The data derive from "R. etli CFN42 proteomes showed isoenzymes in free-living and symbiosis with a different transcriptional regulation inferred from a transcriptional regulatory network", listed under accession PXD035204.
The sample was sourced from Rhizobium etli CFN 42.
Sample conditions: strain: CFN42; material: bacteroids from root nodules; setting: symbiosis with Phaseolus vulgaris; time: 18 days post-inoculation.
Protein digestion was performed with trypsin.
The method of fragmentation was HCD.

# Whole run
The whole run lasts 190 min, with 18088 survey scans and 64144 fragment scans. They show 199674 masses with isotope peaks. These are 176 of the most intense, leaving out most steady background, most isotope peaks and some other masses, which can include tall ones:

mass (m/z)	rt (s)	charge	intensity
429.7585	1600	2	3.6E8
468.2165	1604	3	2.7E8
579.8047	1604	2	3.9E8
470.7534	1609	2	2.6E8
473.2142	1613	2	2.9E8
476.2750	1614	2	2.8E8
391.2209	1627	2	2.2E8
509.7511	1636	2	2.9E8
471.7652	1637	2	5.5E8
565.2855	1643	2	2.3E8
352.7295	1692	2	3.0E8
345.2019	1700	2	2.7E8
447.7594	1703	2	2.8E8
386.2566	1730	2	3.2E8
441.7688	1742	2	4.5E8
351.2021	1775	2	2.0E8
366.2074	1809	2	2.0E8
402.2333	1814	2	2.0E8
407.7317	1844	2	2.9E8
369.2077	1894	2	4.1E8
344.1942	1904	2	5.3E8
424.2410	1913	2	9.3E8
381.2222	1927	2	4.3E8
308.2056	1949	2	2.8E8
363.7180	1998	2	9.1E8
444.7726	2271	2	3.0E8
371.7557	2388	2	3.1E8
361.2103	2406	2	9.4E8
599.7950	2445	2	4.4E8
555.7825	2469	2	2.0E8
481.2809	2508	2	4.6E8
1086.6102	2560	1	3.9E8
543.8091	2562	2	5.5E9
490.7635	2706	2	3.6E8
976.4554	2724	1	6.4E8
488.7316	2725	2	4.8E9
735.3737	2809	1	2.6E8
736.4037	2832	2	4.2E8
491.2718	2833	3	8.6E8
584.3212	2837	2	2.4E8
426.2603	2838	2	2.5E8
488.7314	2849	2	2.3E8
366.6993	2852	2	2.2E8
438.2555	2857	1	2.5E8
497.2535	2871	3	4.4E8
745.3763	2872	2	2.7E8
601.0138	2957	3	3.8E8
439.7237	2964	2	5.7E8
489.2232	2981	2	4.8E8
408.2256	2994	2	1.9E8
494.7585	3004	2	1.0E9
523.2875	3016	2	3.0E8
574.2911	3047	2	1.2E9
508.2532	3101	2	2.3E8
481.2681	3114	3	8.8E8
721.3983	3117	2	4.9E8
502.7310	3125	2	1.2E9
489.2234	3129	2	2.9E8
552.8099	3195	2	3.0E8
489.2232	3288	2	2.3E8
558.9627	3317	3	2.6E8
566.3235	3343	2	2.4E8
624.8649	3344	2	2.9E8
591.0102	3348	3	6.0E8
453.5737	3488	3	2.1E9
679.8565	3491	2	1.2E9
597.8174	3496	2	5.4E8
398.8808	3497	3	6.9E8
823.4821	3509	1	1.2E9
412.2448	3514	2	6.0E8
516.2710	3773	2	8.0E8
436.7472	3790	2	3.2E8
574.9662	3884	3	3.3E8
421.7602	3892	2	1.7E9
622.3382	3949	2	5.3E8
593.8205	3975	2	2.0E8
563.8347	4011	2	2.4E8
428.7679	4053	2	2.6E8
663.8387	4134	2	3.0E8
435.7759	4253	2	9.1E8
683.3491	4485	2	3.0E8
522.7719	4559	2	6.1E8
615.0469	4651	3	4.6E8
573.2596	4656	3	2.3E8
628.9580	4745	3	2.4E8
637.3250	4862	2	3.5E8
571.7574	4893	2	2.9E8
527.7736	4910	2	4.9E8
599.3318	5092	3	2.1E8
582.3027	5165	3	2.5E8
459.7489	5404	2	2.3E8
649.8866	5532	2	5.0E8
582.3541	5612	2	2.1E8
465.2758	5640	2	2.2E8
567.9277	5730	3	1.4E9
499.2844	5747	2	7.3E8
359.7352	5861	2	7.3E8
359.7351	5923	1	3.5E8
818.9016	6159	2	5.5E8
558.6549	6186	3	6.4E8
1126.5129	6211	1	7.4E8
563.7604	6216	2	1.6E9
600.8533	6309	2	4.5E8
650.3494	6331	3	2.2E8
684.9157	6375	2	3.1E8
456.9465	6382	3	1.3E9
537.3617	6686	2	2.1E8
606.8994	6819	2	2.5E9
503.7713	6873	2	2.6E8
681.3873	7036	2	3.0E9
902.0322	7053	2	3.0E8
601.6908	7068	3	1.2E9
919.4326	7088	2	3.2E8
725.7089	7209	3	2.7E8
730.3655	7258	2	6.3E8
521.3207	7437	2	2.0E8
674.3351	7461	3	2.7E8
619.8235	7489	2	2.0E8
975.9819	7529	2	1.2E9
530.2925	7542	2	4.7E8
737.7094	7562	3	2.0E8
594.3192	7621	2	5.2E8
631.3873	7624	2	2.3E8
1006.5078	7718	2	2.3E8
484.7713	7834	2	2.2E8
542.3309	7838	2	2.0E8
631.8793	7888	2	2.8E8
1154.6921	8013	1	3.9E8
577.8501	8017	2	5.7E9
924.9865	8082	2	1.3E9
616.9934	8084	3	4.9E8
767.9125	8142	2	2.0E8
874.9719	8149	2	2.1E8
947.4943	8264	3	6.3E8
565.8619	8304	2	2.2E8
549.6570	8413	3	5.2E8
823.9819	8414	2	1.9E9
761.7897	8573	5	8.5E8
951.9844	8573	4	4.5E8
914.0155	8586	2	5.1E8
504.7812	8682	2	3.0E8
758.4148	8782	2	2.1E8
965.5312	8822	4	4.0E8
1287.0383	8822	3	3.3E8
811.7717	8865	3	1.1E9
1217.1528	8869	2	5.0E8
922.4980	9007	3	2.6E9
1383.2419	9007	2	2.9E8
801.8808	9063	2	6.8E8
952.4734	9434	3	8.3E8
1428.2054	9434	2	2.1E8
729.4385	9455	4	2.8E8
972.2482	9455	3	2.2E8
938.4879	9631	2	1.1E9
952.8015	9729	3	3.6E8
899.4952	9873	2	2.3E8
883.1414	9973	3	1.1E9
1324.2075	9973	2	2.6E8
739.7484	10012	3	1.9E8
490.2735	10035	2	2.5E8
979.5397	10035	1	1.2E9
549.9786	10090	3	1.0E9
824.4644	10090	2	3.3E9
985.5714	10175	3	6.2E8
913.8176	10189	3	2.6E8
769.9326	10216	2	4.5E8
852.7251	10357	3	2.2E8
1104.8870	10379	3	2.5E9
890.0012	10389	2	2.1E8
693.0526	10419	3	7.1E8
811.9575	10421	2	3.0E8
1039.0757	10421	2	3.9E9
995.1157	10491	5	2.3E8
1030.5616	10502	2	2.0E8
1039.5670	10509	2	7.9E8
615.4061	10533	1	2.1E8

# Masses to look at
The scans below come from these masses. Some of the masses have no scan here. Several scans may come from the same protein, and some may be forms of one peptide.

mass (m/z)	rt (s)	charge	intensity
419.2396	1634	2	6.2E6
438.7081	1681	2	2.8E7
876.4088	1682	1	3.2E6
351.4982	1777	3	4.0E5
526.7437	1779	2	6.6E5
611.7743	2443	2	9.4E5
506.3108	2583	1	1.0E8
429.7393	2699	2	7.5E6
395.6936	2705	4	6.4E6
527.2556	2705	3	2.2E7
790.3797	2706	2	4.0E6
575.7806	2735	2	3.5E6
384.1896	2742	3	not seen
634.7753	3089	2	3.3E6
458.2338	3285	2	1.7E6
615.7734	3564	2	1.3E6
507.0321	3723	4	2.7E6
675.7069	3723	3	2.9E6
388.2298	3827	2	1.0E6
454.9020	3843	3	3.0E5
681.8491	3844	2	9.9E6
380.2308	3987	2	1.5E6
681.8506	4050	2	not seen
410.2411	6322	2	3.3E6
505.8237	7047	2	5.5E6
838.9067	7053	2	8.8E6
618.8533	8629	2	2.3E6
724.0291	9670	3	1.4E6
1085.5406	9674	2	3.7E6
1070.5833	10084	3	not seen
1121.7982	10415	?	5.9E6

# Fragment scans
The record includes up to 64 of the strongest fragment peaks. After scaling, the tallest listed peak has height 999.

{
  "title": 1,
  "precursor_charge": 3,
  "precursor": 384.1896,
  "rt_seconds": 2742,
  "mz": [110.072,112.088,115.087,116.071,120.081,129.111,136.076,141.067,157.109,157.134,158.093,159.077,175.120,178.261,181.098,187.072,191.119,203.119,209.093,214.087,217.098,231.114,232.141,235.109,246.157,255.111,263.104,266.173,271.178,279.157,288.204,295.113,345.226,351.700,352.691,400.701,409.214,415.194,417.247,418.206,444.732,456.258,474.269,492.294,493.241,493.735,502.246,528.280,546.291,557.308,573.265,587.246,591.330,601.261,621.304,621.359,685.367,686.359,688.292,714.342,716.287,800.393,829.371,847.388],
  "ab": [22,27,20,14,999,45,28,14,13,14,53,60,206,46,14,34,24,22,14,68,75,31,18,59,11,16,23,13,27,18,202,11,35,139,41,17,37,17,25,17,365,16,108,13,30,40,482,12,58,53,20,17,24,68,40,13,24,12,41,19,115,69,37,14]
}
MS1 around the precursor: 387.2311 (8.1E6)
Annotated peaks:
175.120  y1
288.204  y2
417.247  y3
546.291  y4
351.700  y5++
409.214  y6++
444.732  y7++
502.246  y8++
263.104  b2
157.109  y1-H2O
158.093  y1-NH3
271.178  y2-NH3
528.280  y4-H2O
685.367  y5-NH3
800.393  y6-NH3
400.701  y6-NH3++
493.241  y8-H2O++
493.735  y8-NH3++
235.109  a2
159.077  internal-DA-CO
187.072  internal-DA
415.194  internal-REE
112.088  imm R-NH3
120.081  imm F
Best candidate: FDADREELR
ID confidence: 99%

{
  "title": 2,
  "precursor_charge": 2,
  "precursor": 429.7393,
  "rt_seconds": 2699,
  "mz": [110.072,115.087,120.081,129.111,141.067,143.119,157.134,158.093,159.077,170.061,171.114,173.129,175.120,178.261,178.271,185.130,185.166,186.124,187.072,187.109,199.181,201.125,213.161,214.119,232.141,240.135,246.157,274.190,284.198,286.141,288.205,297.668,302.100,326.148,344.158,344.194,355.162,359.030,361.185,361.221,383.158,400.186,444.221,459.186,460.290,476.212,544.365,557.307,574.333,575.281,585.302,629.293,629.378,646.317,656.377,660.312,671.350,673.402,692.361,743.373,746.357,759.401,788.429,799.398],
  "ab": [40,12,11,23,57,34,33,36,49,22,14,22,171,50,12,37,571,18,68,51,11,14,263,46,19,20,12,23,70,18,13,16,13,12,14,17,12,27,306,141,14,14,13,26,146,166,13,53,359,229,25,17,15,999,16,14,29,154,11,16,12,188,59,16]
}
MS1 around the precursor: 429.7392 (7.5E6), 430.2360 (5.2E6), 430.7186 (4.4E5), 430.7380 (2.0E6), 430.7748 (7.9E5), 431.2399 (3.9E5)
Annotated peaks:
175.120  y1
361.185  y3
476.212  y4
575.281  y5
646.317  y6
759.401  y7
213.161  b2
284.198  b3
158.093  y1-NH3
344.158  y3-NH3
459.186  y4-NH3
629.293  y6-NH3
185.166  a2
143.119  internal-AV-CO
157.134  internal-LA-CO
171.114  internal-AV
185.130  internal-LA
302.100  internal-DGE
Best candidate: VLAVDGER
ID confidence: 99%
Apparently also in the isolation window: ADVNVSVR (2+, m/z 430.24): b2 187.072, y2 274.190, b3 286.141, y3 361.221, b4 400.186, y4 460.290, y5 574.333, y6 673.402, y7 788.429

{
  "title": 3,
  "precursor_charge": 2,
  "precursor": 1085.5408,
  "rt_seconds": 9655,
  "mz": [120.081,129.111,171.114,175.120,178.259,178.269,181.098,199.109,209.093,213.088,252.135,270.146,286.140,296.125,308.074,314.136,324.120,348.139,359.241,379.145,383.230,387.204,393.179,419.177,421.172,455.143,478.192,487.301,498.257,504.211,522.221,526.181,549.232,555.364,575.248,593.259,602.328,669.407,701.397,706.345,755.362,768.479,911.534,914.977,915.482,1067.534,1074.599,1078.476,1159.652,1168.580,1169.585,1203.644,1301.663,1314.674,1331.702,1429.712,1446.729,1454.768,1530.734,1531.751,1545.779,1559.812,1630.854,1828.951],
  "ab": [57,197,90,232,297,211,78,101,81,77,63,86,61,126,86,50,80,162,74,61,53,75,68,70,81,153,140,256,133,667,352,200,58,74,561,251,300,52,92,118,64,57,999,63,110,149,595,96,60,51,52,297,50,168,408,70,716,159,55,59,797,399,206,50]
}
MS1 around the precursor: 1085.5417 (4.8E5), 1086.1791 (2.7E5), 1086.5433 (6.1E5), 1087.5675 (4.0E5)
Annotated peaks:
175.120  y1
359.241  y3
487.301  y4
602.328  y5
701.397  y6
911.534  y8
1074.599  y9
1203.644  y10
1331.702  y11
1446.729  y12
1559.812  y13
1630.854  y14
1828.951  y16
914.977  y16++
1314.674  y11-NH3
1429.712  y12-NH3
209.093  b2-H2O
324.120  b3-H2O
421.172  b4-H2O
522.221  b5-H2O
593.259  b6-H2O
706.345  b7-H2O
1078.476  b10-H2O
199.109  a2
314.136  a3
213.088  internal-PD
252.135  internal-PTA-H2O
270.146  internal-PTA
383.230  internal-PTAL
498.257  internal-PTALD
915.482  y16++ M+1
Best candidate: EPDPTALDQEYPLVDQALR
ID confidence: 99%

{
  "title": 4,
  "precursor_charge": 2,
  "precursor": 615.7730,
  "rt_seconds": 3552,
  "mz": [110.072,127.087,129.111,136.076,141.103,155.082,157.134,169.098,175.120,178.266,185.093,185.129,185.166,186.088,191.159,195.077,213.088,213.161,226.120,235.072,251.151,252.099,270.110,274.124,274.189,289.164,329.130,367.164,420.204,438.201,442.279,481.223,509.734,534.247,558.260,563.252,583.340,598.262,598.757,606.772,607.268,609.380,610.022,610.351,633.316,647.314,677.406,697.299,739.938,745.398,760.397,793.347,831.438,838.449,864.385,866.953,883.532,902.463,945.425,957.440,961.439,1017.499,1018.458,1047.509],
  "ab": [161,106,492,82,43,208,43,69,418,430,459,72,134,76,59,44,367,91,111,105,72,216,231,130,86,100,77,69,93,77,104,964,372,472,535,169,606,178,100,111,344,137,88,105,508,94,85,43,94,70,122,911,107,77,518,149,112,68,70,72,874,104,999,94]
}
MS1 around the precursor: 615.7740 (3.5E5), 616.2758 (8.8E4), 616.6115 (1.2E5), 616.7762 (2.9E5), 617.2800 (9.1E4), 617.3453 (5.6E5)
Annotated peaks:
175.120  y1
289.164  y2
420.204  y3
534.247  y4
633.316  y5
793.347  y6
864.385  y7
961.439  y8
481.223  y8++
1018.458  y9
509.734  y9++
558.260  y10++
213.088  b2
270.110  b3
367.164  b4
438.201  b5
697.299  b7
195.077  b2-H2O
252.099  b3-H2O
185.093  a2
606.772  parent-H2O++
127.087  internal-PG-CO
141.103  internal-PA-CO
155.082  internal-PG
169.098  internal-PA
226.120  internal-GPA
329.130  internal-PAC(+57.02)
Best candidate: DPGPAC(+57.02)VNMNR
ID confidence: 99%

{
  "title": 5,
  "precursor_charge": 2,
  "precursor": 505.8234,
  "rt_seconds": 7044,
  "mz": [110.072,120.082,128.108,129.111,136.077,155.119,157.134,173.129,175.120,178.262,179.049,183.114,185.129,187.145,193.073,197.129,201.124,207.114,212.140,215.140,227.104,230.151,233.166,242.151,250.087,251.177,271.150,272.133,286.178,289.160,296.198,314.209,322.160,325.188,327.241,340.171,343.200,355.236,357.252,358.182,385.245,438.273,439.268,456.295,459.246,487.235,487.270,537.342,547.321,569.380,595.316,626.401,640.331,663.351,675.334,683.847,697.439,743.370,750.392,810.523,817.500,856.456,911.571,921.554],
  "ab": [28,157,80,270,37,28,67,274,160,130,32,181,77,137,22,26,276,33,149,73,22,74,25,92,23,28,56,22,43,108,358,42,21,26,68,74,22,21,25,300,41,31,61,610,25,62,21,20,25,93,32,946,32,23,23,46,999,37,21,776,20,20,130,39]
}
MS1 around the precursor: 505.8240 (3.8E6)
Annotated peaks:
175.120  y1
456.295  y4
569.380  y5
626.401  y6
697.439  y7
810.523  y8
911.571  y9
201.124  b2
314.209  b3
385.245  b4
439.268  y4-NH3
183.114  b2-H2O
296.198  b3-H2O
537.342  b6-H2O
173.129  a2
357.252  a4
157.134  internal-LA-CO
185.129  internal-LA
187.145  internal-TL-CO
197.129  internal-TL-H2O
215.140  internal-TL
242.151  internal-LAG
286.178  internal-TLA
343.200  internal-TLAG
355.236  internal-LAGL
Best candidate: VTLAGLPIAR
ID confidence: 99%

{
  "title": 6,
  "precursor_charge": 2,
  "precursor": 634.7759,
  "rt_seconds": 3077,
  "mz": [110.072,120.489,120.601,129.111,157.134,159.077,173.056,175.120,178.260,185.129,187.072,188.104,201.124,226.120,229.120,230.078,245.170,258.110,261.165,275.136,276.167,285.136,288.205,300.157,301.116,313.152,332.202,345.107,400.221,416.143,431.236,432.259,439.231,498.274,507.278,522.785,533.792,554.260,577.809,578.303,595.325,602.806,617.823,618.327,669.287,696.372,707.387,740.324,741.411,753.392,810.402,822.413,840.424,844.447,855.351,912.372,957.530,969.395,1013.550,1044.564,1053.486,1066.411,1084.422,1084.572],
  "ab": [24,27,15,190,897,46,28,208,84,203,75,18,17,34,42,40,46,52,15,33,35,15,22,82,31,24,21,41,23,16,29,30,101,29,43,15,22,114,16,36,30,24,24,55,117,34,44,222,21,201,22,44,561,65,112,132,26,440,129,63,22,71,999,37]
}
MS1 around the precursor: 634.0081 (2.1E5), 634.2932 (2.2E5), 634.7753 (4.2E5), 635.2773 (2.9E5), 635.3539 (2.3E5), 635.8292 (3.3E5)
Annotated peaks:
175.120  y1
276.167  y2
439.231  y3
554.260  y4
669.287  y5
740.324  y6
855.351  y7
912.372  y8
969.395  y9
1084.422  y10
185.129  b2
300.157  b3
1066.411  y10-H2O
157.134  a2
159.077  internal-DA-CO
173.056  internal-DG
187.072  internal-DA
201.124  internal-ID-CO
229.120  internal-ID
230.078  internal-DGG
301.116  internal-GGDA
345.107  internal-DGGD
Best candidate: AIDGGDADDYTR
ID confidence: 99%

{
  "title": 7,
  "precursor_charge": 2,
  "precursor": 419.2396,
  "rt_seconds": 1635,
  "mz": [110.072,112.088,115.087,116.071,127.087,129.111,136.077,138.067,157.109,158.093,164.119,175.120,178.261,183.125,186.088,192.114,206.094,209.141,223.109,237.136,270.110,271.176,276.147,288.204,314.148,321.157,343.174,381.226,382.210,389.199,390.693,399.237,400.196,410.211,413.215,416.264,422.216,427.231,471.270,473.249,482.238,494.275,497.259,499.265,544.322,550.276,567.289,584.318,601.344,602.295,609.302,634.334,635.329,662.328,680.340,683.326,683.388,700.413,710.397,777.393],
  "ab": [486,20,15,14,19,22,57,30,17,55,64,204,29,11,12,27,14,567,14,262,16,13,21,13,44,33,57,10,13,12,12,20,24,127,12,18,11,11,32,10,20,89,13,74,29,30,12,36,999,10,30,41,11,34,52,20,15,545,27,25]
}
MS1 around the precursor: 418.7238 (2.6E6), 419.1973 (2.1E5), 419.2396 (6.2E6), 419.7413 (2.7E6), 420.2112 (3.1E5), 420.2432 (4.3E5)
Annotated peaks:
175.120  y1
288.204  y2
416.264  y3
544.322  y4
601.344  y5
700.413  y6
237.136  b2
422.216  b4
550.276  b5
157.109  y1-H2O
158.093  y1-NH3
271.176  y2-NH3
399.237  y3-NH3
584.318  y5-NH3
683.388  y6-NH3
276.147  b3-H2O
209.141  a2
186.088  internal-GQ
314.148  internal-GQQ
413.215  internal-VGQQ
427.231  internal-GQQI
110.072  imm H
112.088  imm R-NH3
Best candidate: HVGQQIR
ID confidence: 99%

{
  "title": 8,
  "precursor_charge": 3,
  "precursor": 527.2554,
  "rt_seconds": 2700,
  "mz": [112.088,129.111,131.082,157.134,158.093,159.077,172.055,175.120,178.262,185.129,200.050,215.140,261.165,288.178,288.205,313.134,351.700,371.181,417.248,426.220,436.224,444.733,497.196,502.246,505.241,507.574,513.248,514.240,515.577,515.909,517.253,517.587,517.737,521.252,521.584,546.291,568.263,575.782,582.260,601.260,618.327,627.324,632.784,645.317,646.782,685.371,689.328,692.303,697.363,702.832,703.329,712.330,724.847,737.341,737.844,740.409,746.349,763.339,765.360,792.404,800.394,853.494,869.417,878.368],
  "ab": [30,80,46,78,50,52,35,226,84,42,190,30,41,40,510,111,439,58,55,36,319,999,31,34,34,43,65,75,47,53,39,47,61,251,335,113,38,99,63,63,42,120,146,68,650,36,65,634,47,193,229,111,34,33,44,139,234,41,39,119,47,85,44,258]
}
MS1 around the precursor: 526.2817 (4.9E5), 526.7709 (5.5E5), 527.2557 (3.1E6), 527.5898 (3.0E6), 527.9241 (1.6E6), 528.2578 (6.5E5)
Against scan 1, this peptide measures about 429.20 Da heavier. Recurring here: scan 1's y1, y2, y3, y4, y5++, y7++ and y8++. Moved by the same mass: scan 1's b2 to 692.303 (b6 here).
Annotated peaks:
175.120  y1
288.205  y2
417.248  y3
546.291  y4
351.700  y5++
444.733  y7++
502.246  y8++
575.782  y9++
159.077  b2
692.303  b6
763.339  b7
878.368  b8
517.737  b9++
582.260  b10++
646.782  b11++
703.329  b12++
158.093  y1-NH3
685.371  y5-NH3
800.394  y6-NH3
436.224  y7-NH3++
645.317  y10-NH3++
702.832  y11-NH3++
746.349  y12-NH3++
131.082  a2
521.252  parent-H2O+++
521.584  parent-NH3+++
112.088  imm R-NH3
Best candidate: ASDRFDADREELR
ID confidence: 99%

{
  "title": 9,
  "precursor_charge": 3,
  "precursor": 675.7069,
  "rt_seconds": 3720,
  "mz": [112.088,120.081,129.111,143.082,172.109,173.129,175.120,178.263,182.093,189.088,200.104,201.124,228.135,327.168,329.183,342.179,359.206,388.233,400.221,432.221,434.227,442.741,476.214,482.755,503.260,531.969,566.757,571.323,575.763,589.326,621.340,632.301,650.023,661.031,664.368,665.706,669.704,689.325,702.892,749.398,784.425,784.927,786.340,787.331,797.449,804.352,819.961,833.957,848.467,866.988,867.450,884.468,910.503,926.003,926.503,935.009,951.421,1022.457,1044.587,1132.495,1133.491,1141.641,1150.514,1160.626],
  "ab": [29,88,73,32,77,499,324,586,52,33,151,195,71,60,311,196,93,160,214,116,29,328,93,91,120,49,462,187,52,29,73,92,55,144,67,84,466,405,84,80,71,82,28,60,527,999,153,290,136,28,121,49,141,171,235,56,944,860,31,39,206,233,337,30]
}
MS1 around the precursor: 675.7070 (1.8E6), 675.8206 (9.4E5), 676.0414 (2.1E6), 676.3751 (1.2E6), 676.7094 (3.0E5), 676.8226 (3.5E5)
Annotated peaks:
175.120  y1
359.206  y3
621.340  y5
749.398  y6
848.467  y7
1044.587  y9
1141.641  y10
571.323  y10++
797.449  y14++
189.088  b2
432.221  b4
884.468  b8
442.741  b8++
589.326  b11++
702.892  b13++
784.425  b14++
833.957  b15++
926.003  b17++
342.179  y3-NH3
866.988  y15-NH3++
910.503  y16-NH3++
867.450  b8-NH3
434.227  b8-NH3++
482.755  b9-NH3++
1160.626  b11-NH3
669.704  parent-H2O+++
112.088  imm R-NH3
784.927  b14++ M+1
926.503  b17++ M+1
Best candidate: STSRPQARPPVVQYVPSR
ID confidence: 99%

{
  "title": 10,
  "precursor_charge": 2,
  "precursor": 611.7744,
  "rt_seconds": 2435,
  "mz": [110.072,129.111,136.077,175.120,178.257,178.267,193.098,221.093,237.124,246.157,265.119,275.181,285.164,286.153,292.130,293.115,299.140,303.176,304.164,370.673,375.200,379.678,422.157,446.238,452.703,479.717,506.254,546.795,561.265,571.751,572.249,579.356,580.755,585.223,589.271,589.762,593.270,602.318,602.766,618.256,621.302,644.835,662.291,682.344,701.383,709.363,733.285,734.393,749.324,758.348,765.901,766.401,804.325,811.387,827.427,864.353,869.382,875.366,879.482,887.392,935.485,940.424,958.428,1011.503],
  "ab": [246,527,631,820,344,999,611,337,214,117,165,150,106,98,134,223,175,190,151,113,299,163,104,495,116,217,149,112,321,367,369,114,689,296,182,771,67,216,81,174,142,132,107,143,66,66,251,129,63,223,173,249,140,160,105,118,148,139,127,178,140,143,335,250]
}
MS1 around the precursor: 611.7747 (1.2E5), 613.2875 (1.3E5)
Annotated peaks: no ion series assigned
Best candidate: none found

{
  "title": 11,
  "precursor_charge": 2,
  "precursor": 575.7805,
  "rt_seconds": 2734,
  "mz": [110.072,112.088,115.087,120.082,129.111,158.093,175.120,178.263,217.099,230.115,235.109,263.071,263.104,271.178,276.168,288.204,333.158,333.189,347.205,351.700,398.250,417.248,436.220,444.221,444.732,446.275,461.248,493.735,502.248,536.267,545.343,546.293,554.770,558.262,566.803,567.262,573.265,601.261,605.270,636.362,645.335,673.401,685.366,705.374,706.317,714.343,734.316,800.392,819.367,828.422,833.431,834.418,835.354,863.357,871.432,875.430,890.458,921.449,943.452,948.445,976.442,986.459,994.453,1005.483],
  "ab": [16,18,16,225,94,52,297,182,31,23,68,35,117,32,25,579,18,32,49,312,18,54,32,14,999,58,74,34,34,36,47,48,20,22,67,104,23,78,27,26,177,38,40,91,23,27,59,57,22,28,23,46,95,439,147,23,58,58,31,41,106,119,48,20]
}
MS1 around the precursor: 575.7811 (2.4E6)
The same neutral mass as scan 1, in a different charge state and at about the same time. Recurring here: that scan's b2, y1, y2, y3, y4, y5++, y7++ and y8++.
Annotated peaks:
175.120  y1
288.204  y2
417.248  y3
546.293  y4
351.700  y5++
444.732  y7++
502.248  y8++
263.104  b2
605.270  b5
734.316  b6
863.357  b7
976.442  b8
158.093  y1-NH3
271.178  y2-NH3
685.366  y5-NH3
800.392  y6-NH3
871.432  y7-NH3
436.220  y7-NH3++
986.459  y8-NH3
493.735  y8-NH3++
235.109  a2
706.317  a6
948.445  a8
567.262  parent-NH3++
112.088  imm R-NH3
120.082  imm F
Best candidate: FDADREELR
ID confidence: 98%

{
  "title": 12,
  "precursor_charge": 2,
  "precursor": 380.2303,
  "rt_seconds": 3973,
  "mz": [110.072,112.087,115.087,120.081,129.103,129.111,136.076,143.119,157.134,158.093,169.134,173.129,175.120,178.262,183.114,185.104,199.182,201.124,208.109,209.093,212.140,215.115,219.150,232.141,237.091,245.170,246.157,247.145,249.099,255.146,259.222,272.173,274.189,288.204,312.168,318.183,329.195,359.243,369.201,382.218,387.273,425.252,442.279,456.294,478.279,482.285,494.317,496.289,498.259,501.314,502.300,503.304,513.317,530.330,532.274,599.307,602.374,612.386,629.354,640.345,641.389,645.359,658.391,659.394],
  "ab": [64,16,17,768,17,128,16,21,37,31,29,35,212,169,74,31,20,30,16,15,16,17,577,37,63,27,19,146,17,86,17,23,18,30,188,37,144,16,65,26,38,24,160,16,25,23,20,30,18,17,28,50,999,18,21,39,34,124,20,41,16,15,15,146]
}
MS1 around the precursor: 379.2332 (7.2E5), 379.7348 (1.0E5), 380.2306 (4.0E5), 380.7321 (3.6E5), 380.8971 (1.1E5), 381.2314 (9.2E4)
Annotated peaks:
175.120  y1
272.173  y2
329.195  y3
442.279  y4
513.317  y5
612.386  y6
247.145  b2
318.183  b3
158.093  y1-NH3
255.146  y2-NH3
312.168  y3-NH3
425.252  y4-NH3
496.289  y5-NH3
219.150  a2
112.087  imm R-NH3
120.081  imm F
Best candidate: FVAIGPR
ID confidence: 99%

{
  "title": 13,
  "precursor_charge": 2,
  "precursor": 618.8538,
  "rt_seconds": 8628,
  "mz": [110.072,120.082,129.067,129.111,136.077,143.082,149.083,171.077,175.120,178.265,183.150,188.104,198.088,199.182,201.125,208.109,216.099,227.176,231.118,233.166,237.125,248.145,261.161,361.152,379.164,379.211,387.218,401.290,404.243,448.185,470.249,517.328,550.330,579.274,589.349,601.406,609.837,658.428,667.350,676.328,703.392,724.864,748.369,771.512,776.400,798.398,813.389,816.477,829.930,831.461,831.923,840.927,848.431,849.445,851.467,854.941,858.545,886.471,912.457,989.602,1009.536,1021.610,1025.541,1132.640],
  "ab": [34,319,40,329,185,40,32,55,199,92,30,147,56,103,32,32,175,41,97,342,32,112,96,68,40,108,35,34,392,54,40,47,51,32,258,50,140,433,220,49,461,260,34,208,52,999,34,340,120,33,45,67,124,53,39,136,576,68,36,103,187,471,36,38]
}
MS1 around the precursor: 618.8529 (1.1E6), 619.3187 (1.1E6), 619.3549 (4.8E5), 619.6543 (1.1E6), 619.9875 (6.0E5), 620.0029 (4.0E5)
Annotated peaks:
175.120  y1
401.290  y3
601.406  y5
658.428  y6
771.512  y7
858.545  y8
1021.610  y9
216.099  b2
379.164  b3
579.274  b5
198.088  b2-H2O
361.152  b3-H2O
448.185  b4-H2O
188.104  a2
136.077  imm Y
Best candidate: NTYSLGSLLLR
ID confidence: 99%

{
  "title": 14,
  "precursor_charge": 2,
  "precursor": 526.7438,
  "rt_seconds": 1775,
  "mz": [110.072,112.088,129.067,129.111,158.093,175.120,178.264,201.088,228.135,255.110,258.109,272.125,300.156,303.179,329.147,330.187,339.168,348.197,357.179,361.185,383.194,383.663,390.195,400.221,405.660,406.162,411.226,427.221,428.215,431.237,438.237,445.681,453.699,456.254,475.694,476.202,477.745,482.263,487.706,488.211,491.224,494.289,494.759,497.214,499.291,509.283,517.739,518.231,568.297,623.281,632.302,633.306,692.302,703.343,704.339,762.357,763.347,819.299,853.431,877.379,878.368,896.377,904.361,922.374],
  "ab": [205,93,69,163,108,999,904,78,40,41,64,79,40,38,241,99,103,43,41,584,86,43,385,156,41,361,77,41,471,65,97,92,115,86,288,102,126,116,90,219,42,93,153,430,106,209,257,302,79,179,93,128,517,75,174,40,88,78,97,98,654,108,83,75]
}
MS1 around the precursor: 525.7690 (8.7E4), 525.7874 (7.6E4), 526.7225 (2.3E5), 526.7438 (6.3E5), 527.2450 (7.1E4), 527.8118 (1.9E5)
Compared with scan 8, this peptide measures about 527.27 Da lighter. Shared peaks include that scan's b6, b7, b8 and y1.
Annotated peaks:
175.120  y1
361.185  y3
623.281  y5
390.195  y6++
491.224  y8++
692.302  b6
763.347  b7
878.368  b8
158.093  y1-NH3
762.357  y6-NH3
877.379  y7-NH3
517.739  parent-H2O++
518.231  parent-NH3++
112.088  imm R-NH3
Best candidate: ASDRFDADR
ID confidence: 98%

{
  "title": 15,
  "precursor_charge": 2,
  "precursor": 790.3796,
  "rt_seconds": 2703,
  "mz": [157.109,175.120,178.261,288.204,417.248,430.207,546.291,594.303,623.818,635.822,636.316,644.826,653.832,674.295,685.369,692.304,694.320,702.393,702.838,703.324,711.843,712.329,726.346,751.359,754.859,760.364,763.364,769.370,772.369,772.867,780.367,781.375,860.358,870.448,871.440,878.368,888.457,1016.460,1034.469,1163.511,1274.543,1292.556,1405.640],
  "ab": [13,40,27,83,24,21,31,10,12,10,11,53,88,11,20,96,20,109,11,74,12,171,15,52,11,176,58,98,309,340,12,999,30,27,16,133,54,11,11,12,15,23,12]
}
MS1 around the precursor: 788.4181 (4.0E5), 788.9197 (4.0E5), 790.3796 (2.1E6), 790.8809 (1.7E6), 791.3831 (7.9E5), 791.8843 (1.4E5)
Same neutral mass as scan 8, in a different charge state and at about the same time. The peaks in common include scan 8's b6, b8, b12++, y1, y2, y3 and y4.
Annotated peaks:
175.120  y1
288.204  y2
417.248  y3
546.291  y4
702.393  y5
888.457  y7
653.832  y10++
754.859  y12++
430.207  b4
692.304  b6
878.368  b8
1034.469  b9
1163.511  b10
1292.556  b11
1405.640  b12
703.324  b12++
157.109  y1-H2O
685.369  y5-NH3
870.448  y7-H2O
644.826  y10-H2O++
702.838  y11-NH3++
674.295  b6-H2O
860.358  b8-H2O
1016.460  b9-H2O
1274.543  b11-H2O
694.320  b12-H2O++
781.375  parent-H2O++
Best candidate: ASDRFDADREELR
ID confidence: 99%

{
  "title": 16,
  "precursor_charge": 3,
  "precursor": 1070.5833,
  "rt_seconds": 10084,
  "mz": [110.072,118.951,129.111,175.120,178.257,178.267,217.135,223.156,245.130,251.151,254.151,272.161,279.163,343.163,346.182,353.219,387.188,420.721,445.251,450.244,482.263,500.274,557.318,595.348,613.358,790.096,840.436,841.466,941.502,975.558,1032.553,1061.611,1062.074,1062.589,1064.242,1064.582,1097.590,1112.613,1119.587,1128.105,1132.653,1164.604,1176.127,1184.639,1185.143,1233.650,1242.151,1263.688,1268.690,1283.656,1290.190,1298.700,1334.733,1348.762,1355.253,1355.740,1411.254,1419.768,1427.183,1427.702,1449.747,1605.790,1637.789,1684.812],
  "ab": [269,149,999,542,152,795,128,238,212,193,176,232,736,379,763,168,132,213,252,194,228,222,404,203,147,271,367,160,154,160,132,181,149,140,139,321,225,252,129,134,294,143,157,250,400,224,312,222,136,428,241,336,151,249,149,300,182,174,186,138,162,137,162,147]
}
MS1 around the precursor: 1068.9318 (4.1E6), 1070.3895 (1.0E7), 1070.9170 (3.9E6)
Annotated peaks:
175.120  y1
557.318  y4
279.163  y4++
840.436  y7
420.721  y7++
1128.105  y20++
1184.639  y21++
1242.151  y22++
1298.700  y23++
1419.768  y25++
1032.553  y28+++
272.161  b3
500.274  b5
613.358  b6
841.466  b8
1164.604  y10-NH3
1062.074  y19-NH3++
1119.587  y20-NH3++
1233.650  y22-NH3++
1290.190  y23-NH3++
1411.254  y25-NH3++
254.151  b3-H2O
353.219  b4-H2O
482.263  b5-H2O
595.348  b6-H2O
1064.242  parent-H2O+++
1064.582  parent-NH3+++
387.188  internal-GTVE
1185.143  y21++ M+1
Best candidate: IGTVELLDIDTTGRPYVLAELVPADRPER selected as M+1
ID confidence: 90%

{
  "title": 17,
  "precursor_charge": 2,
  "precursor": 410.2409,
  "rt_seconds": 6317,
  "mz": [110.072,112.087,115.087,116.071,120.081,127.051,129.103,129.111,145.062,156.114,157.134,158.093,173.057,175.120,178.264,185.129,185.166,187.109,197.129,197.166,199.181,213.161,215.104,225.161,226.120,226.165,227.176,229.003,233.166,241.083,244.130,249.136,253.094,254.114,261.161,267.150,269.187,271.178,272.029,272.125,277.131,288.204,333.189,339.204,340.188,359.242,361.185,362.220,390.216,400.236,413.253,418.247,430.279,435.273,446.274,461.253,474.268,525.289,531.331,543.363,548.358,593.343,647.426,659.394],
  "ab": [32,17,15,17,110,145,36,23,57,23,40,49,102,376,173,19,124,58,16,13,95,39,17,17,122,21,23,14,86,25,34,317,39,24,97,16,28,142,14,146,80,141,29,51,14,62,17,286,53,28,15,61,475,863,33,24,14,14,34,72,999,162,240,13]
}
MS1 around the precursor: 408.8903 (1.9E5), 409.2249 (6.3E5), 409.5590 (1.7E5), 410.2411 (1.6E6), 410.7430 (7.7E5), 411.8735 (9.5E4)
Annotated peaks:
175.120  y1
288.204  y2
435.273  y3
548.358  y4
647.426  y5
173.057  b2
272.125  b3
158.093  y1-NH3
271.178  y2-NH3
418.247  y3-NH3
531.331  y4-NH3
254.114  b3-H2O
145.062  a2
244.130  a3
185.166  internal-VL-CO
187.109  internal-DV-CO
213.161  internal-VL
215.104  internal-DV
233.166  internal-LF-CO
261.161  internal-LF
112.087  imm R-NH3
120.081  imm F
Best candidate: GDVLFLR
ID confidence: 99%

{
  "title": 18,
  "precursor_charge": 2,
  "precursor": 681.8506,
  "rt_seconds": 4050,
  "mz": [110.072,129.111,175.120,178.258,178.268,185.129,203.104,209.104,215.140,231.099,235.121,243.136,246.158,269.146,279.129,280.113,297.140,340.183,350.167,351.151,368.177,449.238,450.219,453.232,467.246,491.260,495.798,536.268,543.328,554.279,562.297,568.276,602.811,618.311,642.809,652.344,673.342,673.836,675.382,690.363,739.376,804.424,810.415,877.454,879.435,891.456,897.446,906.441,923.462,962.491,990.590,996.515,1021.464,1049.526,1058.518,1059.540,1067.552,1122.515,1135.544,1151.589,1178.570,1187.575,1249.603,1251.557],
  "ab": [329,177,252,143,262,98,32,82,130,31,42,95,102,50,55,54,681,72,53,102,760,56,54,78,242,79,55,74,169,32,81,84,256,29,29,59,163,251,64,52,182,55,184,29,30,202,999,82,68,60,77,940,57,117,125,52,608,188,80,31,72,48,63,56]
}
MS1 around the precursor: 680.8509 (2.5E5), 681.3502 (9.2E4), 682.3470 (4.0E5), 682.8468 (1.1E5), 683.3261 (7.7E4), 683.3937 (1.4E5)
Annotated peaks:
175.120  y1
246.158  y2
491.260  y5
562.297  y6
675.382  y7
804.424  y8
891.456  y9
962.491  y10
1049.526  y11
1178.570  y12
1249.603  y13
185.129  b2
673.342  parent-NH3++
Best candidate: IAESASELASGTAR
ID confidence: 90%
Apparently also in the isolation window: IETDSEM(+15.99)PASLR (2+, m/z 682.82): b2 243.136, y5 543.328, y6 690.363, y8 906.441, y9 1021.464, y10 1122.515, y11 1251.557

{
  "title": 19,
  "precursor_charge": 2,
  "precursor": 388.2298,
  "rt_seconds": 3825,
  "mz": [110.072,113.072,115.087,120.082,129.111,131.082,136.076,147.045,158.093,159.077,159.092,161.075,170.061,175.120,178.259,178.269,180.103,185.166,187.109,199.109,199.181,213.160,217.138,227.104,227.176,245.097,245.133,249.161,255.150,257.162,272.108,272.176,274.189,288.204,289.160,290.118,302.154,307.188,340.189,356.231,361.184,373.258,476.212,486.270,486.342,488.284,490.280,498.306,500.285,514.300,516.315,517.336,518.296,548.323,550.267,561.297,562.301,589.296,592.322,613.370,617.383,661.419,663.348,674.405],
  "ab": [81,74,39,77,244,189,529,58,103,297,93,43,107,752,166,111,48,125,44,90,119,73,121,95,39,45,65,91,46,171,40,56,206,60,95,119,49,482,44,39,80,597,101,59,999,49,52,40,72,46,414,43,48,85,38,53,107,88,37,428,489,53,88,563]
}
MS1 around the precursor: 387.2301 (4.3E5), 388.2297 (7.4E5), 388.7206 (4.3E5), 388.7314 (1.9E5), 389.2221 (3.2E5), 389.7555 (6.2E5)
Annotated peaks:
175.120  y1
274.189  y2
373.258  y3
486.342  y4
617.383  y5
674.405  y6
159.077  b2
290.118  b3
158.093  y1-NH3
257.162  y2-NH3
356.231  y3-NH3
272.108  b3-H2O
131.082  a2
185.166  internal-LV-CO
213.160  internal-LV
217.138  internal-ML-CO
245.133  internal-ML
302.154  internal-GML
Best candidate: TGMLVVR
ID confidence: 99%

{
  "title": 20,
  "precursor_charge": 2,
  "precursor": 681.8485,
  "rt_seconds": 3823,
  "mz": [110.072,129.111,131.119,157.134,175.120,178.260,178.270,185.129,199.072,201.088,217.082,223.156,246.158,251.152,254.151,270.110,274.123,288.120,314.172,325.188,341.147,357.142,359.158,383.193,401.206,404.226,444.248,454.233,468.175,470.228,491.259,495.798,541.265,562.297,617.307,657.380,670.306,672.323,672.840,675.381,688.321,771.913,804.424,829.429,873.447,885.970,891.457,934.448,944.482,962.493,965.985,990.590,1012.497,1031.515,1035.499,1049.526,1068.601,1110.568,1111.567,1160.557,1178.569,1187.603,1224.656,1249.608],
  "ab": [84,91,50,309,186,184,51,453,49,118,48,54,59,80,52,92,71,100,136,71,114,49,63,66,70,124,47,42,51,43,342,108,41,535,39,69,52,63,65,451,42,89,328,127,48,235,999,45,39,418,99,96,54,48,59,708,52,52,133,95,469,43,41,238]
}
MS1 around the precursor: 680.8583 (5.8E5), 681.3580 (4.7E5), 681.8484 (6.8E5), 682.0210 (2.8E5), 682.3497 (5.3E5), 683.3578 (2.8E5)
The same precursor as scan 18, but 4 min earlier. Shared peaks include scan 18's y6, y7, y8, y9, y10, y11, y12 and y13.
Annotated peaks:
175.120  y1
246.158  y2
404.226  y4
491.259  y5
562.297  y6
675.381  y7
804.424  y8
891.457  y9
962.493  y10
1049.526  y11
1178.569  y12
1249.608  y13
185.129  b2
314.172  b3
401.206  b4
688.321  b7
873.447  y9-H2O
944.482  y10-H2O
1031.515  y11-H2O
1160.557  y12-H2O
383.193  b4-H2O
454.233  b5-H2O
541.265  b6-H2O
670.306  b7-H2O
157.134  a2
672.840  parent-H2O++
199.072  internal-ES-H2O
201.088  internal-AE
217.082  internal-ES
270.110  internal-AES-H2O
288.120  internal-AES
359.158  internal-AESA
Best candidate: IAESASELASGTAR
ID confidence: 99%

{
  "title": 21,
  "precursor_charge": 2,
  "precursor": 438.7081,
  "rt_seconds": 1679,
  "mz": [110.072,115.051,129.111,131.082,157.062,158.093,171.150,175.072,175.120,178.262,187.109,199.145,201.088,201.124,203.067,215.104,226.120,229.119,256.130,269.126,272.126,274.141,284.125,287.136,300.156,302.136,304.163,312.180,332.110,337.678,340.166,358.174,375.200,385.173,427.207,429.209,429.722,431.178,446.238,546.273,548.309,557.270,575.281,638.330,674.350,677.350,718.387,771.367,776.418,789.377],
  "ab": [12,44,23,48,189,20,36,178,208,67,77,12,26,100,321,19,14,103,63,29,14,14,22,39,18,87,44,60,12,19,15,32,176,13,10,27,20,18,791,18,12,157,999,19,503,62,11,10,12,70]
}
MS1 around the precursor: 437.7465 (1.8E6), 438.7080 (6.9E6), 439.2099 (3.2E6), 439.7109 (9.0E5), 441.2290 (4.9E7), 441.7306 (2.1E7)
Annotated peaks:
175.120  y1
304.163  y2
375.200  y3
446.238  y4
575.281  y5
674.350  y6
337.678  y6++
789.377  y7
203.067  b2
302.136  b3
431.178  b4
158.093  y1-NH3
287.136  y2-NH3
358.174  y3-NH3
429.209  y4-NH3
557.270  y5-H2O
771.367  y7-H2O
284.125  b3-H2O
175.072  a2
274.141  a3
187.109  internal-DV-CO
201.088  internal-EA
201.124  internal-VE-CO
215.104  internal-DV
229.119  internal-VE
272.126  internal-EAA
300.156  internal-VEA
Best candidate: SDVEAAER
ID confidence: 99%

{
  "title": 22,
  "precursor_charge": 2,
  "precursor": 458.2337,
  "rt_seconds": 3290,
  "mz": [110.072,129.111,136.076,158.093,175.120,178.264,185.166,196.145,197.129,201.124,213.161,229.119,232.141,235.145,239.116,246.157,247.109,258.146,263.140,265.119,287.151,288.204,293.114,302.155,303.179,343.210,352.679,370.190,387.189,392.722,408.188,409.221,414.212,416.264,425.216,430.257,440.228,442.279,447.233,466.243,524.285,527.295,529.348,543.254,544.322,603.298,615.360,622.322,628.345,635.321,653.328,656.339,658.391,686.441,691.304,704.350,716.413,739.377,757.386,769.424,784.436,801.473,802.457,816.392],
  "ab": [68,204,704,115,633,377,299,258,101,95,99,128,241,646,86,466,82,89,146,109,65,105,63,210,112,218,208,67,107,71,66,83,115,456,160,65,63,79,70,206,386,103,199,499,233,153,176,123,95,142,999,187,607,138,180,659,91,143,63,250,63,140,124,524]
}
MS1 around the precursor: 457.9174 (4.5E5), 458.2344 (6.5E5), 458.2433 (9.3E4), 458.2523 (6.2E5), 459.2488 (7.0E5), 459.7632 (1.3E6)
Annotated peaks:
175.120  y1
425.216  y3
524.285  y4
653.328  y5
816.392  y6
263.140  b2
158.093  y1-NH3
408.188  y3-NH3
635.321  y5-H2O
235.145  a2
136.076  imm Y
Best candidate: VYEVSYR
ID confidence: 99%
Apparently also in the isolation window: RGEAELTAQGALR (3+, m/z 457.92): y2 288.204, b4 414.212, y4 416.264, b5 543.254, y5 544.322, y6 615.360, b6 656.339, y7 716.413, b7 757.386

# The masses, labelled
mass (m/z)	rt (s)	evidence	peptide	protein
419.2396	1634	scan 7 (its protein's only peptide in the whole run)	HVGQQIR	Transcriptional regulator protein (Q8KKZ8) (rests on one peptide)
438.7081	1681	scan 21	SDVEAAER	Hypothetical conserved protein (Q2K9F9)
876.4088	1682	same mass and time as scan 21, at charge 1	SDVEAAER	Hypothetical conserved protein (Q2K9F9)
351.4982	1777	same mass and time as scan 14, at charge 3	ASDRFDADR	Hypothetical conserved protein (Q2K9F9)
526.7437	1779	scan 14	ASDRFDADR	Hypothetical conserved protein (Q2K9F9)
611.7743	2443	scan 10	unassigned	-
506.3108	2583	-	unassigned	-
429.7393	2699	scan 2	VLAVDGER	Hypothetical conserved protein (Q2K0B8)
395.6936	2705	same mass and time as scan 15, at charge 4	ASDRFDADREELR	Hypothetical conserved protein (Q2K9F9)
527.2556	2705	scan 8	ASDRFDADREELR	Hypothetical conserved protein (Q2K9F9)
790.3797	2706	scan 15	ASDRFDADREELR	Hypothetical conserved protein (Q2K9F9)
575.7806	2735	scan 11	FDADREELR	Hypothetical conserved protein (Q2K9F9)
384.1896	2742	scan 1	FDADREELR	Hypothetical conserved protein (Q2K9F9)
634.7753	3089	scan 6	AIDGGDADDYTR	Hypothetical conserved protein (Q2K0B8)
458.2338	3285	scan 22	VYEVSYR	Hypothetical conserved protein (Q2K3M3)
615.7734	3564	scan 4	DPGPAC(+57.02)VNMNR	Hypothetical conserved protein (Q2K0B8)
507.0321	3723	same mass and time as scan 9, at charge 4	STSRPQARPPVVQYVPSR	Hypothetical conserved protein (Q2K0B8)
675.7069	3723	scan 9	STSRPQARPPVVQYVPSR	Hypothetical conserved protein (Q2K0B8)
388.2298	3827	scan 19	TGMLVVR	Hypothetical conserved protein (Q2K0B8)
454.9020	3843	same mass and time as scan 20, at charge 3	IAESASELASGTAR	Hypothetical conserved protein (Q2K9F9)
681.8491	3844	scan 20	IAESASELASGTAR	Hypothetical conserved protein (Q2K9F9)
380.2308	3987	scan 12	FVAIGPR	Hypothetical conserved protein (Q2K0B8)
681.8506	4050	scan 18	IAESASELASGTAR	Hypothetical conserved protein (Q2K9F9)
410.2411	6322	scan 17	GDVLFLR	Hypothetical conserved protein (Q2K0B8)
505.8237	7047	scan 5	VTLAGLPIAR	Hypothetical conserved protein (Q2K3M3)
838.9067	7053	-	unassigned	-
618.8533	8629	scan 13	NTYSLGSLLLR	Hypothetical conserved protein (Q2K0B8)
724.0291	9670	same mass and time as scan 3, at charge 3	EPDPTALDQEYPLVDQALR	Hypothetical conserved protein (Q2K9F9)
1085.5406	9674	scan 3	EPDPTALDQEYPLVDQALR	Hypothetical conserved protein (Q2K9F9)
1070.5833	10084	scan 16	IGTVELLDIDTTGRPYVLAELVPADRPER selected as M+1	Hypothetical conserved protein (Q2K0B8)
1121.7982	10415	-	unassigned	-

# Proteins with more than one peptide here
- Scans 1, 3, 8, 11, 14, 15, 18, 20 and 21: 6 peptides of Hypothetical conserved protein (RHE_CH01732, Q2K9F9). These scans cover residues 55-62, 66-84, 92-104 and 113-126 of its 165 residues.
- Scans 2, 4, 6, 9, 12, 13, 16, 17 and 19: 9 peptides of Hypothetical conserved protein (RHE_PE00126, Q2K0B8). These scans cover residues 74-81, 132-143, 167-184, 224-259, 284-297, 369-379 and 512-522 of its 534 residues.
- Scans 5 and 22: 2 peptides of Hypothetical conserved protein (RHE_CH03815, Q2K3M3). These scans cover residues 34-43 and 106-112 of its 259 residues.